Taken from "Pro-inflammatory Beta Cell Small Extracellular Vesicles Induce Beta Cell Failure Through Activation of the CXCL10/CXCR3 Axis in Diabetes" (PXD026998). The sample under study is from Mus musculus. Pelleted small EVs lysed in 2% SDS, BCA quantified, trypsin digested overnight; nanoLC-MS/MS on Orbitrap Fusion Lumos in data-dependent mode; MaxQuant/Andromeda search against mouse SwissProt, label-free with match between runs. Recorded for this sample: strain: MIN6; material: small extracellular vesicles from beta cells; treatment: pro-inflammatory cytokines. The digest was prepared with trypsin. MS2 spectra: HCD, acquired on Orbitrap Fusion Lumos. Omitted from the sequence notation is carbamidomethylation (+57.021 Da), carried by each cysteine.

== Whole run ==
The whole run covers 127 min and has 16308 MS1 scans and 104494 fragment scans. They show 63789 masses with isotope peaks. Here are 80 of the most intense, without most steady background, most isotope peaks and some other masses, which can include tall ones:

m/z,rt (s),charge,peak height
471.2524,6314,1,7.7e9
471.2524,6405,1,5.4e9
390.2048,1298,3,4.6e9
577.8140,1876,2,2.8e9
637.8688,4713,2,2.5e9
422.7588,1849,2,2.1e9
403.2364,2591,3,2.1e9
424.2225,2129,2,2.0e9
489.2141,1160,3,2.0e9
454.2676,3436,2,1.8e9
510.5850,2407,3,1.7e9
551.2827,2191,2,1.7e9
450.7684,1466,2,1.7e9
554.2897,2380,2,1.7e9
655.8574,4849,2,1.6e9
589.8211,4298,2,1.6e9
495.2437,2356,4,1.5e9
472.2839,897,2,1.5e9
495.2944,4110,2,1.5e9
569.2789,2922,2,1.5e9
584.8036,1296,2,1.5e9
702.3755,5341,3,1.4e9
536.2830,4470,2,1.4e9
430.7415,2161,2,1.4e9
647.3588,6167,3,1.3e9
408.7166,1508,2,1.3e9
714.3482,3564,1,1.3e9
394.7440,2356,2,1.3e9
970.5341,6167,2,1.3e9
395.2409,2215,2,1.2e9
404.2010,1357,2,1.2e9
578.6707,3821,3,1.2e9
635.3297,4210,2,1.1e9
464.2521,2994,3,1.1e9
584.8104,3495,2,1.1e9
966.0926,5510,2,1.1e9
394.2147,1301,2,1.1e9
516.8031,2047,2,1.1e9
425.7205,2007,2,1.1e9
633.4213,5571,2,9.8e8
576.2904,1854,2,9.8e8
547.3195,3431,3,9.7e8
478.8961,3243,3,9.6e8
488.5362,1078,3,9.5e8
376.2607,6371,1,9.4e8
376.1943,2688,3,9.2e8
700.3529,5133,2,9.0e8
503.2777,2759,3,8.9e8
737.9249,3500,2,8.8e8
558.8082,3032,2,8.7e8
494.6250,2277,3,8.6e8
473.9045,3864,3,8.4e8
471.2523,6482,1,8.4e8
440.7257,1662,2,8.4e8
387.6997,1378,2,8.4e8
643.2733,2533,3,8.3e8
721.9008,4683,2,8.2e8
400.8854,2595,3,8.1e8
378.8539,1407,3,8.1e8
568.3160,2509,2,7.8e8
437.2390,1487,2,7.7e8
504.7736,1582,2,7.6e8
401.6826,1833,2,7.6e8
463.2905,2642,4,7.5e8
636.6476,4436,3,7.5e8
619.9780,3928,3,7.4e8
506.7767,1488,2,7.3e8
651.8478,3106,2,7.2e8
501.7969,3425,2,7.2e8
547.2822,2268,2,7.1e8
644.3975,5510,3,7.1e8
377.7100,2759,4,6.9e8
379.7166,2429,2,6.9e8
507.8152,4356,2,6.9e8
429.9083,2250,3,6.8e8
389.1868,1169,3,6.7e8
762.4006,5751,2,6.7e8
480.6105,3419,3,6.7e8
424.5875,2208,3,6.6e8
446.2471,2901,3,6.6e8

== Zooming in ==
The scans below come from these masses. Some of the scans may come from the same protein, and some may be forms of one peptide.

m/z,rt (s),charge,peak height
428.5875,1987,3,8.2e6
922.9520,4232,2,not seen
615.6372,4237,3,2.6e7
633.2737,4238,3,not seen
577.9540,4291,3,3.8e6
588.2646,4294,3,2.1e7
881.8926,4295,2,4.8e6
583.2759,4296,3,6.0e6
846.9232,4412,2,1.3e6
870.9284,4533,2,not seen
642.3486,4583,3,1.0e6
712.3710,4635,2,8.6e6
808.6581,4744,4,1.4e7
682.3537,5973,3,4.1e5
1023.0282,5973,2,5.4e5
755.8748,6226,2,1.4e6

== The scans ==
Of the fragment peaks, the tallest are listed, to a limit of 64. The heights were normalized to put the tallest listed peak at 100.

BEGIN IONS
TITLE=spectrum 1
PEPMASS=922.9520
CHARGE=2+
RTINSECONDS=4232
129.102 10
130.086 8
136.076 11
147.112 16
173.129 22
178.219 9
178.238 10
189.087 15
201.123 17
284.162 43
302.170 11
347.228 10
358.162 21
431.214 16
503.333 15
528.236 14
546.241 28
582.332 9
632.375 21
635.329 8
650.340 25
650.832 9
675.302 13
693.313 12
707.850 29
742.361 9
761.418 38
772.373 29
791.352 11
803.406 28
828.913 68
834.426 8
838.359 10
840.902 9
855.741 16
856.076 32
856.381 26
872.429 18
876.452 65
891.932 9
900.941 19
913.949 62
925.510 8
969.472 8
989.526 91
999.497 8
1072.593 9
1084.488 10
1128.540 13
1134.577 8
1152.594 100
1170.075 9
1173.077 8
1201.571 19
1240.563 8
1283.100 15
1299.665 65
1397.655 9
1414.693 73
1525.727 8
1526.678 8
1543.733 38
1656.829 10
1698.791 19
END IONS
Matched peaks: 147.11 [y1 +K], 347.23 [y3 +TV], 503.33 [y4 +R], 632.38 [y5 +E], 761.42 [y6 +E], 876.45 [y7 +D], 989.53 [y8 +L], 1152.59 [y9 +Y], 1299.67 [y10 +F], 650.34 [y10++], 1414.69 [y11 +D], 707.85 [y11++], 1543.73 [y12 +E], 772.37 [y12++], 1656.83 [y13 +L], 828.91 [y13++], 872.43 [y14++ +S], 189.09 [b2 +TS], 302.17 [b3 +L], 431.21 [b4 +E], 546.24 [b5 +D], 693.31 [b6 +F], 856.38 [b7 +Y], 969.47 [b8 +L], 1084.49 [b9 +D], 1698.79 [b14], 129.10 [y1-H2O], 130.09 [y1-NH3], 1134.58 [y9-H2O], 1397.66 [y11-NH3], 1525.73 [y12-H2O], 284.16 [b3-H2O], 528.24 [b5-H2O], 675.30 [b6-H2O], 838.36 [b7-H2O], 791.35 [b13-H2O++], 840.90 [b14-H2O++], 913.95 [precursor-H2O++], 173.13 [int. SL-CO], 201.12 [int. SL], 358.16 [int. LED], 136.08 [imm Y]
Suggested sequence: TSLEDFYLDEERTVK
Assignment confidence: 99%

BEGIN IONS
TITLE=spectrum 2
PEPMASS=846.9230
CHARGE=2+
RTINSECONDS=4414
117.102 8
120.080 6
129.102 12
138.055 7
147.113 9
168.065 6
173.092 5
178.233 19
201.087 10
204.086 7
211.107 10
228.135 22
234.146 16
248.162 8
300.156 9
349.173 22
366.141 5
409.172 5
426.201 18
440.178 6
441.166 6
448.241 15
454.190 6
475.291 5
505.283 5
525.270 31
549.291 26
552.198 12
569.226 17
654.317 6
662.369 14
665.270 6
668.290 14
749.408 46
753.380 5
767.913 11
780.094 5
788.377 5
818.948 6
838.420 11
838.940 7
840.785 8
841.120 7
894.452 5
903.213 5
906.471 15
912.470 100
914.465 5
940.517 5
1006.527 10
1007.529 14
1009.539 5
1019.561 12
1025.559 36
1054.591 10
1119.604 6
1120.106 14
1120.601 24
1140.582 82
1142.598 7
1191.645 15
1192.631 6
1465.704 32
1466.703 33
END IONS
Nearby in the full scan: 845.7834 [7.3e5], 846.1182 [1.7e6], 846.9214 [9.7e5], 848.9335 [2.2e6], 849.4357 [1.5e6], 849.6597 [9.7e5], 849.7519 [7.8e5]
Matched peaks: 147.11 [y1 +K], 234.15 [y2 +S], 349.17 [y3 +D], 448.24 [y4 +V], 549.29 [y5 +T], 662.37 [y6 +L], 749.41 [y7 +S], 912.47 [y8 +Y], 1025.56 [y9 +I], 1140.58 [y10 +D], 1465.70 [y13 +N[Ammonia-loss]DI], 228.14 [b2 +VQ], 440.18 [b4 +N[Ammonia-loss]D], 668.29 [b6 +ID], 129.10 [y1-H2O], 894.45 [y8-H2O], 788.38 [y14-H2O++], 211.11 [b2-NH3], 441.17 [int. N[Ammonia-loss]DID], 1466.70 [y13 isotope]
Suggested sequence: VQN[Ammonia-loss]DIDIYSLTVDSK
Assignment confidence: 70%

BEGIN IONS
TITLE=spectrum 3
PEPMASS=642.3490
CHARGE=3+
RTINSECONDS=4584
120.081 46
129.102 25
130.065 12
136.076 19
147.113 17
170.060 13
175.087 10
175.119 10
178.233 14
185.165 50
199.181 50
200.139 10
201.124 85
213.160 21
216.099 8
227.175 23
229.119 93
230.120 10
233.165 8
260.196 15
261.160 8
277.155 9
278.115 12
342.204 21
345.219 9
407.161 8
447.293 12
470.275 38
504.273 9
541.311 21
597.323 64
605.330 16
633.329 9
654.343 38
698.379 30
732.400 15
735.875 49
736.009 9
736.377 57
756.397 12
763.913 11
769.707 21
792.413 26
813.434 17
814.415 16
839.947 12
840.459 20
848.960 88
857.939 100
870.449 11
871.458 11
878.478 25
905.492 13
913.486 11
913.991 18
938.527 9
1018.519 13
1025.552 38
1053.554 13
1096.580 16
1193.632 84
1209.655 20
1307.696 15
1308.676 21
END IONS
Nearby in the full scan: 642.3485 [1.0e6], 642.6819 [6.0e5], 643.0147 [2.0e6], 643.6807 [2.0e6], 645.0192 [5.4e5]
Matched peaks: 147.11 [y1 +K], 447.29 [y4 +TAK], 878.48 [y8], 1025.55 [y9 +F], 1096.58 [y10 +A], 1193.63 [y11 +P], 597.32 [y11++], 1307.70 [y12 +N], 654.34 [y12++], 735.88 [y13++ +Y], 792.41 [y14++ +L], 848.96 [y15++ +L], 913.49 [y16++ +E], 229.12 [b2 +VE], 342.20 [b3 +L], 732.40 [b6 +LYN], 129.10 [y1-H2O], 504.27 [y9-H2O++], 839.95 [y15-H2O++], 840.46 [y15-NH3++], 201.12 [a2], 199.18 [int. LL-CO], 200.14 [int. AK], 227.18 [int. LL], 277.16 [int. LY], 278.12 [int. YN], 120.08 [imm F], 136.08 [imm Y], 230.12 [b2 isotope], 736.38 [y13++ isotope], 913.99 [y16++ isotope]
Suggested sequence: VELLYNPAFCSLATAKK
Assignment confidence: 99%

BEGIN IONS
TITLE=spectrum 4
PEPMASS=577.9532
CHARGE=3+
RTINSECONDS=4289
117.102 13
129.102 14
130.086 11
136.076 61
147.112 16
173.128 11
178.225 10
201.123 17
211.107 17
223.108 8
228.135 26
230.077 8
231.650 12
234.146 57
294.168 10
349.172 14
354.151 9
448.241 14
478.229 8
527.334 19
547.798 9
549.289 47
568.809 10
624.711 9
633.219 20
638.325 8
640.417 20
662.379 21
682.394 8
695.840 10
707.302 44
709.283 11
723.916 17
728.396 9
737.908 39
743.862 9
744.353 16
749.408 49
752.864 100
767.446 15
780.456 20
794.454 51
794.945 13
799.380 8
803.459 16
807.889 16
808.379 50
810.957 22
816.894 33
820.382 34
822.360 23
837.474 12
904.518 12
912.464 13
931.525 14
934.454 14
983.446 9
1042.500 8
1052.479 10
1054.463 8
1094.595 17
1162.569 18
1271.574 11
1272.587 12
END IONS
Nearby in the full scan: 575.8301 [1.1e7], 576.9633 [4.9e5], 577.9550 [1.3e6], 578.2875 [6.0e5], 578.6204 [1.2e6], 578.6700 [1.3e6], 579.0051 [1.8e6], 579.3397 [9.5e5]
Matched peaks: 147.11 [y1 +K], 234.15 [y2 +S], 349.17 [y3 +D], 448.24 [y4 +V], 549.29 [y5 +T], 662.38 [y6 +L], 749.41 [y7 +S], 912.46 [y8 +Y], 1162.57 [y10 +D[Cation:Na]I], 638.33 [y11++ +I], 695.84 [y12++ +D], 752.86 [y13++ +N], 816.89 [y14++ +Q], 228.14 [b2 +VQ], 707.30 [b6], 820.38 [b7 +I], 983.45 [b8 +Y], 129.10 [y1-H2O], 130.09 [y1-NH3], 743.86 [y13-H2O++], 744.35 [y13-NH3++], 807.89 [y14-H2O++], 808.38 [y14-NH3++], 211.11 [b2-NH3], 1052.48 [b9-H2O], 173.13 [int. SL-CO], 201.12 [int. SL], 230.08 [int. ND], 136.08 [imm Y]
Suggested sequence: VQNDIDIYSLTVDSK plus a sodium ion in place of a proton (+21.982 Da), site not determined
Assignment confidence: 90%

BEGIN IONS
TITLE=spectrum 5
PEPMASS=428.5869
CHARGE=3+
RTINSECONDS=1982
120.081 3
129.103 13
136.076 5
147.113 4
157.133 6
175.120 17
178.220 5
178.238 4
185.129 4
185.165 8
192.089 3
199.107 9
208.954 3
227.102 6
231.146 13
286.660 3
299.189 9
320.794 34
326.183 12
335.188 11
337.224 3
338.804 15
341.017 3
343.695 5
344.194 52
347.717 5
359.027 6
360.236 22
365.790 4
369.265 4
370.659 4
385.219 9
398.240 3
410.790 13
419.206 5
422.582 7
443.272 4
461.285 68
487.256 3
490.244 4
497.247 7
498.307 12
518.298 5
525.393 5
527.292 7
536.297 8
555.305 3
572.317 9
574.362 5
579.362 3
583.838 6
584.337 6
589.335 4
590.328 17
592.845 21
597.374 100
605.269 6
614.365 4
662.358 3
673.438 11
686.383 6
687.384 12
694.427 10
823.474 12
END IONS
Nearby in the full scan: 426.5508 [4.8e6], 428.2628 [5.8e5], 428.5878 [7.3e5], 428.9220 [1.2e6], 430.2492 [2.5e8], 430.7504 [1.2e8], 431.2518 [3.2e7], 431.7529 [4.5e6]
Matched peaks: 175.12 [y1 +R], 360.24 [y3 +GK], 461.29 [y4 +T], 231.15 [y4++], 590.33 [y5 +E], 687.38 [y6 +P], 344.19 [y6++], 536.30 [y9++ +RLD], 592.85 [y10++ +I], 369.27 [b3 +VIR], 597.37 [b5 +LD], 299.19 [b5++], 694.43 [b6 +P], 347.72 [b6++], 823.47 [b7 +E], 443.27 [y4-H2O], 572.32 [y5-H2O], 286.66 [y5-H2O++], 335.19 [y6-H2O++], 527.29 [y9-H2O++], 583.84 [y10-H2O++], 579.36 [b5-H2O], 185.17 [a2], 422.58 [precursor-H2O+++], 199.11 [int. PE-CO], 227.10 [int. PE], 385.22 [int. RLD], 498.31 [int. IRLD], 584.34 [y10-H2O++ isotope]
Suggested sequence: VIRLDPETGKR
Assignment confidence: 99%

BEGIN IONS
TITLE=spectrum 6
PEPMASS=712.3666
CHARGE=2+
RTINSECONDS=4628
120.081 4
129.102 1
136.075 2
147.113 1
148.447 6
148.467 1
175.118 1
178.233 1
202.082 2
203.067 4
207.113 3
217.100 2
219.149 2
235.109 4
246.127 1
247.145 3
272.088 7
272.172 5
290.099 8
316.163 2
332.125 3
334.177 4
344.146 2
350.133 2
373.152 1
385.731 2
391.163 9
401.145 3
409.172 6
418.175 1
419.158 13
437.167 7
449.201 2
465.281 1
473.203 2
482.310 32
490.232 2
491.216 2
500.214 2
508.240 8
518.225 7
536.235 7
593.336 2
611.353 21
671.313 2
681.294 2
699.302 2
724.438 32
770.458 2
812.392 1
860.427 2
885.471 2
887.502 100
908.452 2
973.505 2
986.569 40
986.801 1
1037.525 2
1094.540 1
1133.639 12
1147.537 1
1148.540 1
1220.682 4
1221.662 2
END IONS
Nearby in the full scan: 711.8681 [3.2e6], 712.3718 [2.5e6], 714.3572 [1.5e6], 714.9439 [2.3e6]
Matched peaks: 175.12 [y1 +R], 986.57 [y8], 1133.64 [y9 +F], 1220.68 [y10 +S], 203.07 [b2 +DS], 290.10 [b3 +S], 437.17 [b4 +F], 272.09 [b3-H2O], 419.16 [b4-H2O], 409.17 [a4], 120.08 [imm F]
Suggested sequence: DSSFQSRQVGRR via the M+1 peak
Assignment confidence: 40%

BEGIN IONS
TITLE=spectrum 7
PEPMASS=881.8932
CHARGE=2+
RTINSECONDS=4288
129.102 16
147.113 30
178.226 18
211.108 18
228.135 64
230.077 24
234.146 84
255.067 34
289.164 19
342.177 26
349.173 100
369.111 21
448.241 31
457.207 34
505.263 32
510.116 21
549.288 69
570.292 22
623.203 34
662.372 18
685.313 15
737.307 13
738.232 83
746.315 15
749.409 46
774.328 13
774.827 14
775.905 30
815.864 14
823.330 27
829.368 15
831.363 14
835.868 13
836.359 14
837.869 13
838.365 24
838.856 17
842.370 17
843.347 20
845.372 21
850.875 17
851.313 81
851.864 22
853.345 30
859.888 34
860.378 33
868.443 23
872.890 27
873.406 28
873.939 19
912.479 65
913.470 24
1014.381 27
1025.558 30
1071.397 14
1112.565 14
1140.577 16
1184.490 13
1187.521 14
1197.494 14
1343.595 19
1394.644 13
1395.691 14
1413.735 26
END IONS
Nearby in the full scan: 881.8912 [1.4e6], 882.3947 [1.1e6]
Compared with scan 4, this peptide measures about 30.93 Da heavier. Recurring here: that scan's y1, y2, y3, y4, y5, y6, y7 and y8. Shifted by that mass: scan 4's b6 to 738.23, b7 to 851.31, b8 to 1014.38.
Matched peaks: 147.11 [y1 +K], 234.15 [y2 +S], 349.17 [y3 +D], 448.24 [y4 +V], 549.29 [y5 +T], 662.37 [y6 +L], 749.41 [y7 +S], 912.48 [y8 +Y], 1025.56 [y9 +I], 1140.58 [y10 +D], 228.14 [b2 +VQ], 342.18 [b3 +N], 510.12 [b4 +D[Cation:Fe]], 623.20 [b5 +I], 738.23 [b6 +D], 851.31 [b7 +I], 1014.38 [b8 +Y], 129.10 [y1-H2O], 211.11 [b2-NH3], 872.89 [precursor-H2O++]
Suggested sequence: VQNDIDIYSLTVDSK, carrying an iron(III) ion in place of three protons (+52.911 Da) at an undetermined site
Assignment confidence: 90%

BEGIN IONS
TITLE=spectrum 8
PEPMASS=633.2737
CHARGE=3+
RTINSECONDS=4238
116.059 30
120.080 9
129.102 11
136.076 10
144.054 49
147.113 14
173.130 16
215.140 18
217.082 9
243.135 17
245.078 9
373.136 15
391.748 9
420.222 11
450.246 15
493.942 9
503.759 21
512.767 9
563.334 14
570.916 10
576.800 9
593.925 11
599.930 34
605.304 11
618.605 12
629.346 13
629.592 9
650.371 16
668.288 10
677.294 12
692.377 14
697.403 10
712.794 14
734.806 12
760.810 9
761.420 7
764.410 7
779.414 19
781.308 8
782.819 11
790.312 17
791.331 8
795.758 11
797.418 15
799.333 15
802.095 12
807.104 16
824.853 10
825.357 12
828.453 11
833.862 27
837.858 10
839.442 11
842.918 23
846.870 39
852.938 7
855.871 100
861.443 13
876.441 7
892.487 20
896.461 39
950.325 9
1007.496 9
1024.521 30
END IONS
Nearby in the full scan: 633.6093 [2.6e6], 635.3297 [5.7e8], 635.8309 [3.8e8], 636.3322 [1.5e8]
Matched peaks: 147.11 [y1 +K], 761.42 [y6], 876.44 [y7 +D], 576.80 [y9++ +YL], 129.10 [y1-H2O], 790.31 [y12-NH3++], 120.08 [imm F], 136.08 [imm Y]
Suggested sequence: TSLEDFYLDEERTVK + an iron(III) ion in place of three protons (+52.911 Da) (site open)
Assignment confidence: 40%

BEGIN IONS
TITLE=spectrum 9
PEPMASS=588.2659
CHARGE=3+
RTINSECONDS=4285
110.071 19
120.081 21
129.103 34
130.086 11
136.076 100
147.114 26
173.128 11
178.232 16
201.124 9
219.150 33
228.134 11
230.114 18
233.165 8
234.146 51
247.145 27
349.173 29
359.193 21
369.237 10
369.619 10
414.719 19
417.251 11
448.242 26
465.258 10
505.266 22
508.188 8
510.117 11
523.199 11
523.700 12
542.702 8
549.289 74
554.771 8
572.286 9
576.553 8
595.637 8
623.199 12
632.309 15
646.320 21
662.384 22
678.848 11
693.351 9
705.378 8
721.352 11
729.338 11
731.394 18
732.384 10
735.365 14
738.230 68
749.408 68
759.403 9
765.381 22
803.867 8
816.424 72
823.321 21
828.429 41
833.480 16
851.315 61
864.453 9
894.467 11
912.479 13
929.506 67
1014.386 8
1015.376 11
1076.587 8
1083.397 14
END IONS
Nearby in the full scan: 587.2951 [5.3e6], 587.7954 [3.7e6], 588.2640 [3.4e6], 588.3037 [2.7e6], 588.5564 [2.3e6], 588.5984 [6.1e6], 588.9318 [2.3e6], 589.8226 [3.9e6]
The same neutral mass as scan 7, at another charge and at about the same time. The peaks in common include scan 7's y1, y2, y3, y4, y5, y6, y7 and y8.
Matched peaks: 147.11 [y1 +K], 234.15 [y2 +S], 349.17 [y3 +D], 448.24 [y4 +V], 549.29 [y5 +T], 662.38 [y6 +L], 749.41 [y7 +S], 912.48 [y8 +Y], 228.13 [b2 +VQ], 510.12 [b4 +ND[Cation:Fe]], 623.20 [b5 +I], 738.23 [b6 +D], 851.32 [b7 +I], 1014.39 [b8 +Y], 129.10 [y1-H2O], 130.09 [y1-NH3], 731.39 [y7-H2O], 732.38 [y7-NH3], 894.47 [y8-H2O], 1083.40 [b9-H2O], 823.32 [a7], 173.13 [int. SL-CO], 201.12 [int. SL], 505.27 [int. IDIY], 136.08 [imm Y]
Suggested sequence: VQNDIDIYSLTVDSK + an iron(III) ion in place of three protons (+52.911 Da) (site open)
Assignment confidence: 90%

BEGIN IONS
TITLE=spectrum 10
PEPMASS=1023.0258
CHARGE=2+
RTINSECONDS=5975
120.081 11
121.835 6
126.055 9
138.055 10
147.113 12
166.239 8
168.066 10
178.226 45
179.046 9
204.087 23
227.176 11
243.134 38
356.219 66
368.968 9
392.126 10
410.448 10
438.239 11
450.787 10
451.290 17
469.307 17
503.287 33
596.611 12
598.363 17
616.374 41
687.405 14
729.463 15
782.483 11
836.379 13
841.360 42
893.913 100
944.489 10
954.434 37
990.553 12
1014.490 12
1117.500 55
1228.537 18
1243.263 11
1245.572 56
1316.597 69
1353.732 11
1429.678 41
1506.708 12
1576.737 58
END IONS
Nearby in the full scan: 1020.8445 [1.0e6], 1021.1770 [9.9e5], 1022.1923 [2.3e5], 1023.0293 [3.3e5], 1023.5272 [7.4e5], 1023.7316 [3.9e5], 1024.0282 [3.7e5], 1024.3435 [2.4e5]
Matched peaks: 147.11 [y1 +K], 438.24 [y3 +YQ], 841.36 [y6 +CNE], 954.43 [y7 +L], 1117.50 [y8 +Y], 1245.57 [y9 +Q], 1316.60 [y10 +A], 1429.68 [y11 +L], 1576.74 [y12 +F], 243.13 [b2 +EL], 356.22 [b3 +L], 469.31 [b4 +I], 616.37 [b5 +F], 729.46 [b6 +L], 1228.54 [y9-NH3], 451.29 [b4-H2O], 598.36 [b5-H2O], 782.48 [b7-H2O], 227.18 [int. LL], 120.08 [imm F]
Suggested sequence: ELLIFLAQYLCNEYQK
Assignment confidence: 99%

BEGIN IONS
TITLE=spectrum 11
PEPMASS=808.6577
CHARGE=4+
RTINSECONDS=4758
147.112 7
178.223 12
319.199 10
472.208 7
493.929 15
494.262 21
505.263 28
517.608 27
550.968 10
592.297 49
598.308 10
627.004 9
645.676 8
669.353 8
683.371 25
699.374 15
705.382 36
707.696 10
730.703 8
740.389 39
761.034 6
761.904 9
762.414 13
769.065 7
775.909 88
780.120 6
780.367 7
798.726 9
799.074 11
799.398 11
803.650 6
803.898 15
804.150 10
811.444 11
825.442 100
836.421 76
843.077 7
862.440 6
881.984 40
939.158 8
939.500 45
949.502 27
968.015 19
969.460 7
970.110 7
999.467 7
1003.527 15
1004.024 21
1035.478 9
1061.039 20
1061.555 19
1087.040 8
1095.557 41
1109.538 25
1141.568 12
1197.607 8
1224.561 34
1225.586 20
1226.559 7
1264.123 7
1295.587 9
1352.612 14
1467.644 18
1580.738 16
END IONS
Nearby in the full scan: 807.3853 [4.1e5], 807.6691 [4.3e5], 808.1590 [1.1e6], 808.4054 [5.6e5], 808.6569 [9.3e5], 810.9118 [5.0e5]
Matched peaks: nothing assigned
Suggested sequence: unassigned

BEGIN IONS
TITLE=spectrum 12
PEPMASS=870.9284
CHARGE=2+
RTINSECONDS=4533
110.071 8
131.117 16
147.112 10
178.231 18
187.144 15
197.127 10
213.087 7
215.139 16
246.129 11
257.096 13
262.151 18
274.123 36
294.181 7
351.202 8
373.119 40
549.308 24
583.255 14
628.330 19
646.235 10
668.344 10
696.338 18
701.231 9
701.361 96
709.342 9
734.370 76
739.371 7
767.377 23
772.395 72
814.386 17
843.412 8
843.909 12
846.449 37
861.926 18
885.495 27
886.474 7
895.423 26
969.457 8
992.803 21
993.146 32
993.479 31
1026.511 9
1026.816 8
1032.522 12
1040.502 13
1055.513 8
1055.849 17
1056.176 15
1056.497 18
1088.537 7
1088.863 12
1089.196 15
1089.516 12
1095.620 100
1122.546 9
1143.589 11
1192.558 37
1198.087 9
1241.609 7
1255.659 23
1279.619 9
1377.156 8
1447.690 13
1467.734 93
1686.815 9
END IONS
Matched peaks: 262.15 [y2 +SR], 701.36 [y6], 772.40 [y7 +A], 1095.62 [y10 +PLL], 1255.66 [y11 +C], 628.33 [y11++], 1467.73 [y13 +PD], 734.37 [y13++], 814.39 [y14++ +C], 274.12 [b2 +LC], 646.24 [b5 +PDC], 969.46 [b8 +PLL], 1040.50 [b9 +A], 246.13 [a2], 861.93 [precursor-H2O++], 213.09 [int. PD], 373.12 [int. CPD], 583.26 [int. PDCPL], 696.34 [int. PDCPLL]
Suggested sequence: LCPDCPLLAPLNDSR
Assignment confidence: 99%

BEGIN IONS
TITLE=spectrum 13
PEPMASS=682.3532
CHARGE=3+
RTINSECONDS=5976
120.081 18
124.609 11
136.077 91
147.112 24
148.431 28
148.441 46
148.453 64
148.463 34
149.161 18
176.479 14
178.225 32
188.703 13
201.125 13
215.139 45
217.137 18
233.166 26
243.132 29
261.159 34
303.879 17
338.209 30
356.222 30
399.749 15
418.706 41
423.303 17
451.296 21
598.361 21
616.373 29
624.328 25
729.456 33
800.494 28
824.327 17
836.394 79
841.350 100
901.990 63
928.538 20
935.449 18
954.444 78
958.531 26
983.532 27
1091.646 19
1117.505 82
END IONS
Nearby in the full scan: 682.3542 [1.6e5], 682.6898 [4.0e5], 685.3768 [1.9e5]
Same neutral mass as scan 10, at another charge and at about the same time. Shared peaks include that scan's b2, b3, b5, b6, y1, y6, y7 and y8.
Matched peaks: 147.11 [y1 +K], 841.35 [y6], 954.44 [y7 +L], 1117.51 [y8 +Y], 243.13 [b2 +EL], 356.22 [b3 +L], 616.37 [b5 +IF], 729.46 [b6 +L], 800.49 [b7 +A], 928.54 [b8 +Q], 824.33 [y6-NH3], 338.21 [b3-H2O], 451.30 [b4-H2O], 598.36 [b5-H2O], 215.14 [a2], 233.17 [int. IF-CO], 261.16 [int. IF], 120.08 [imm F], 136.08 [imm Y]
Suggested sequence: ELLIFLAQYLCNEYQK
Assignment confidence: 99%

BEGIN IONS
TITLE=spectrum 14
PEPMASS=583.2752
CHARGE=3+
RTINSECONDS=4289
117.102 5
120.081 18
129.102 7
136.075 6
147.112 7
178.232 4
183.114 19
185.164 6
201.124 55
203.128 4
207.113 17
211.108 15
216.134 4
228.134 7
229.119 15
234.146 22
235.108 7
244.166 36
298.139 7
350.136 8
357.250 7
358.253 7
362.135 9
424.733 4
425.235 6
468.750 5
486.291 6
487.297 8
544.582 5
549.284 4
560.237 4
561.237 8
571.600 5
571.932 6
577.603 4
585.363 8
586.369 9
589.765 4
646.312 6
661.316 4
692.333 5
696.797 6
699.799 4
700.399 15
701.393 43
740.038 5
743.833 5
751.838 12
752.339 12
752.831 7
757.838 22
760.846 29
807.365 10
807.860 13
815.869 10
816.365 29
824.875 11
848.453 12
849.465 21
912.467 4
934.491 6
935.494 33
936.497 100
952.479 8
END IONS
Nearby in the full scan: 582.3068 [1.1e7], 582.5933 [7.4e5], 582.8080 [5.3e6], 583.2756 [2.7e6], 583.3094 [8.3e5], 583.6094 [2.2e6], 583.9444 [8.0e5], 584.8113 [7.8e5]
Against scan 7, the neutral mass is about 14.97 Da lighter. Recurring here: scan 7's b2, y1, y2, y5 and y8.
Matched peaks: 147.11 [y1 +K], 234.15 [y2 +S], 549.28 [y5 +TVD], 912.47 [y8 +YSL], 589.77 [y10++ +D[Cation:Ca]I], 646.31 [y11++ +I], 760.85 [y13++ +ND], 824.88 [y14++ +Q], 228.13 [b2 +VQ], 129.10 [y1-H2O], 216.13 [y2-H2O], 751.84 [y13-H2O++], 752.34 [y13-NH3++], 815.87 [y14-H2O++], 816.37 [y14-NH3++], 211.11 [b2-NH3], 577.60 [precursor-NH3+++], 136.08 [imm Y]
Suggested sequence: VQNDIDIYSLTVDSK, carrying a calcium ion in place of two protons (+37.947 Da) at an undetermined site
Assignment confidence: 90%

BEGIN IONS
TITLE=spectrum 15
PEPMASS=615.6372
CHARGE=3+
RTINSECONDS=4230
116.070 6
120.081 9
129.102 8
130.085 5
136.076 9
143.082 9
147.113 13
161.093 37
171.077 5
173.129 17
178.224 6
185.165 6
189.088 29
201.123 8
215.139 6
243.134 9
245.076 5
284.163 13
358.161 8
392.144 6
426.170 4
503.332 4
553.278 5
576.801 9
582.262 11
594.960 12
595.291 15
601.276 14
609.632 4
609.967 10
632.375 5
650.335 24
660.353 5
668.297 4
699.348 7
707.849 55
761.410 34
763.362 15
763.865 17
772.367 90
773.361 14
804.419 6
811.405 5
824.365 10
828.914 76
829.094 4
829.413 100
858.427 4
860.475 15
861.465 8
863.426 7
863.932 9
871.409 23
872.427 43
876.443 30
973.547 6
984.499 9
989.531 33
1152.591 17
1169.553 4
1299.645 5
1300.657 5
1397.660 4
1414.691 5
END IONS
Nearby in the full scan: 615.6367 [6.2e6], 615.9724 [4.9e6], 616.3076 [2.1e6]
Same neutral mass as scan 1, at another charge and at about the same time. Recurring here: scan 1's y8, y9, y10++, y11, y11++, y12++, y13++ and y14++.
Matched peaks: 147.11 [y1 +K], 503.33 [y4 +RTV], 632.38 [y5 +E], 761.41 [y6 +E], 876.44 [y7 +D], 989.53 [y8 +L], 1152.59 [y9 +Y], 576.80 [y9++], 650.34 [y10++ +F], 1414.69 [y11 +D], 707.85 [y11++], 772.37 [y12++ +E], 828.91 [y13++ +L], 872.43 [y14++ +S], 189.09 [b2 +TS], 129.10 [y1-H2O], 130.09 [y1-NH3], 858.43 [y7-H2O], 1397.66 [y11-NH3], 763.36 [y12-H2O++], 863.43 [y14-H2O++], 171.08 [b2-H2O], 284.16 [b3-H2O], 161.09 [a2], 609.63 [precursor-H2O+++], 609.97 [precursor-NH3+++], 173.13 [int. SL-CO], 201.12 [int. SL], 215.14 [int. LE-CO], 243.13 [int. LE], 245.08 [int. ED], 358.16 [int. LED], 392.14 [int. EDF], 426.17 [int. DFY], 120.08 [imm F], 136.08 [imm Y], 763.87 [y12-H2O++ isotope], 829.41 [y13++ isotope], 863.93 [y14-H2O++ isotope]
Suggested sequence: TSLEDFYLDEERTVK
Assignment confidence: 99%

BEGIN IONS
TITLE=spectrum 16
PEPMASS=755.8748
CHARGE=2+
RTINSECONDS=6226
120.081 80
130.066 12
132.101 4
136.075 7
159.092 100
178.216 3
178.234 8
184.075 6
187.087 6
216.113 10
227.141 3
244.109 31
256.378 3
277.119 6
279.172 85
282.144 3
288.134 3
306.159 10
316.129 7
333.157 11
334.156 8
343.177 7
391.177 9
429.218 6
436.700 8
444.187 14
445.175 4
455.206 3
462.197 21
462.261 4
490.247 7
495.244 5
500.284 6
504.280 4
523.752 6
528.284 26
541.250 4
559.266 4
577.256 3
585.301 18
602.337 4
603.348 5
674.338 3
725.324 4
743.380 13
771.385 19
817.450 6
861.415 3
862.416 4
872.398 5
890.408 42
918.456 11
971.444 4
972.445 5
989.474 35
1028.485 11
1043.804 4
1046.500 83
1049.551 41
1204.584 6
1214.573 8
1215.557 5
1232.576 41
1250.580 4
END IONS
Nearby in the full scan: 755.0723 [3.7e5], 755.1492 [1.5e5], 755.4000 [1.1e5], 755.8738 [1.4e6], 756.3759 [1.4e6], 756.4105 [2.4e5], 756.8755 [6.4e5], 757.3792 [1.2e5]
Matched peaks: 132.10 [y1 +L], 279.17 [y2 +F], 1049.55 [y9], 333.16 [b3 +QGF], 462.20 [b4 +E], 890.41 [b8], 989.47 [b9 +V], 1046.50 [b10 +G], 1232.58 [b11 +W], 316.13 [b3-NH3], 444.19 [b4-H2O], 445.18 [b4-NH3], 725.32 [b7-H2O], 872.40 [b8-H2O], 972.45 [b9-NH3], 1028.49 [b10-H2O], 1214.57 [b11-H2O], 1215.56 [b11-NH3], 862.42 [a8], 1204.58 [a11], 216.11 [int. GW-CO], 244.11 [int. GW], 277.12 [int. FE], 282.14 [int. PPS], 306.16 [int. WF-CO], 334.16 [int. WF], 343.18 [int. VGW], 391.18 [int. GWF], 490.25 [int. FVGW], 528.28 [int. PPSFV], 585.30 [int. PPSFVG], 120.08 [imm F], 159.09 [imm W]
Suggested sequence: QGFEPPSFVGWFL
Assignment confidence: 99%

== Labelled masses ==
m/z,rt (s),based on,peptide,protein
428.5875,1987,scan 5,VIRLDPETGKR,-
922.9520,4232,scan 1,TSLEDFYLDEERTVK,-
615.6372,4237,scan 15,TSLEDFYLDEERTVK,-
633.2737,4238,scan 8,TSLEDFYLDEERTVK + an iron(III) ion in place of three protons (+52.911 Da) (site open) (only a guess),-
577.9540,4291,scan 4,VQNDIDIYSLTVDSK with a sodium ion in place of a proton (+21.982 Da) (unlocalised),-
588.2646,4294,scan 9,"VQNDIDIYSLTVDSK plus an iron(III) ion in place of three protons (+52.911 Da), site not determined",-
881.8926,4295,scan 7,VQNDIDIYSLTVDSK with an iron(III) ion in place of three protons (+52.911 Da) (unlocalised),-
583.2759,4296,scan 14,"VQNDIDIYSLTVDSK plus a calcium ion in place of two protons (+37.947 Da), site not determined",-
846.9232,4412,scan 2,VQN[Ammonia-loss]DIDIYSLTVDSK (uncertain),-
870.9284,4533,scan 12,LCPDCPLLAPLNDSR,-
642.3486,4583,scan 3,VELLYNPAFCSLATAKK,-
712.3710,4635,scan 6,DSSFQSRQVGRR via the M+1 peak (only a guess),"Pold1, if the peptide is right"
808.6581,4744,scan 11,unknown,-
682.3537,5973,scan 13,ELLIFLAQYLCNEYQK,Cpe
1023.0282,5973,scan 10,ELLIFLAQYLCNEYQK,Cpe
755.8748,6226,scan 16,QGFEPPSFVGWFL,-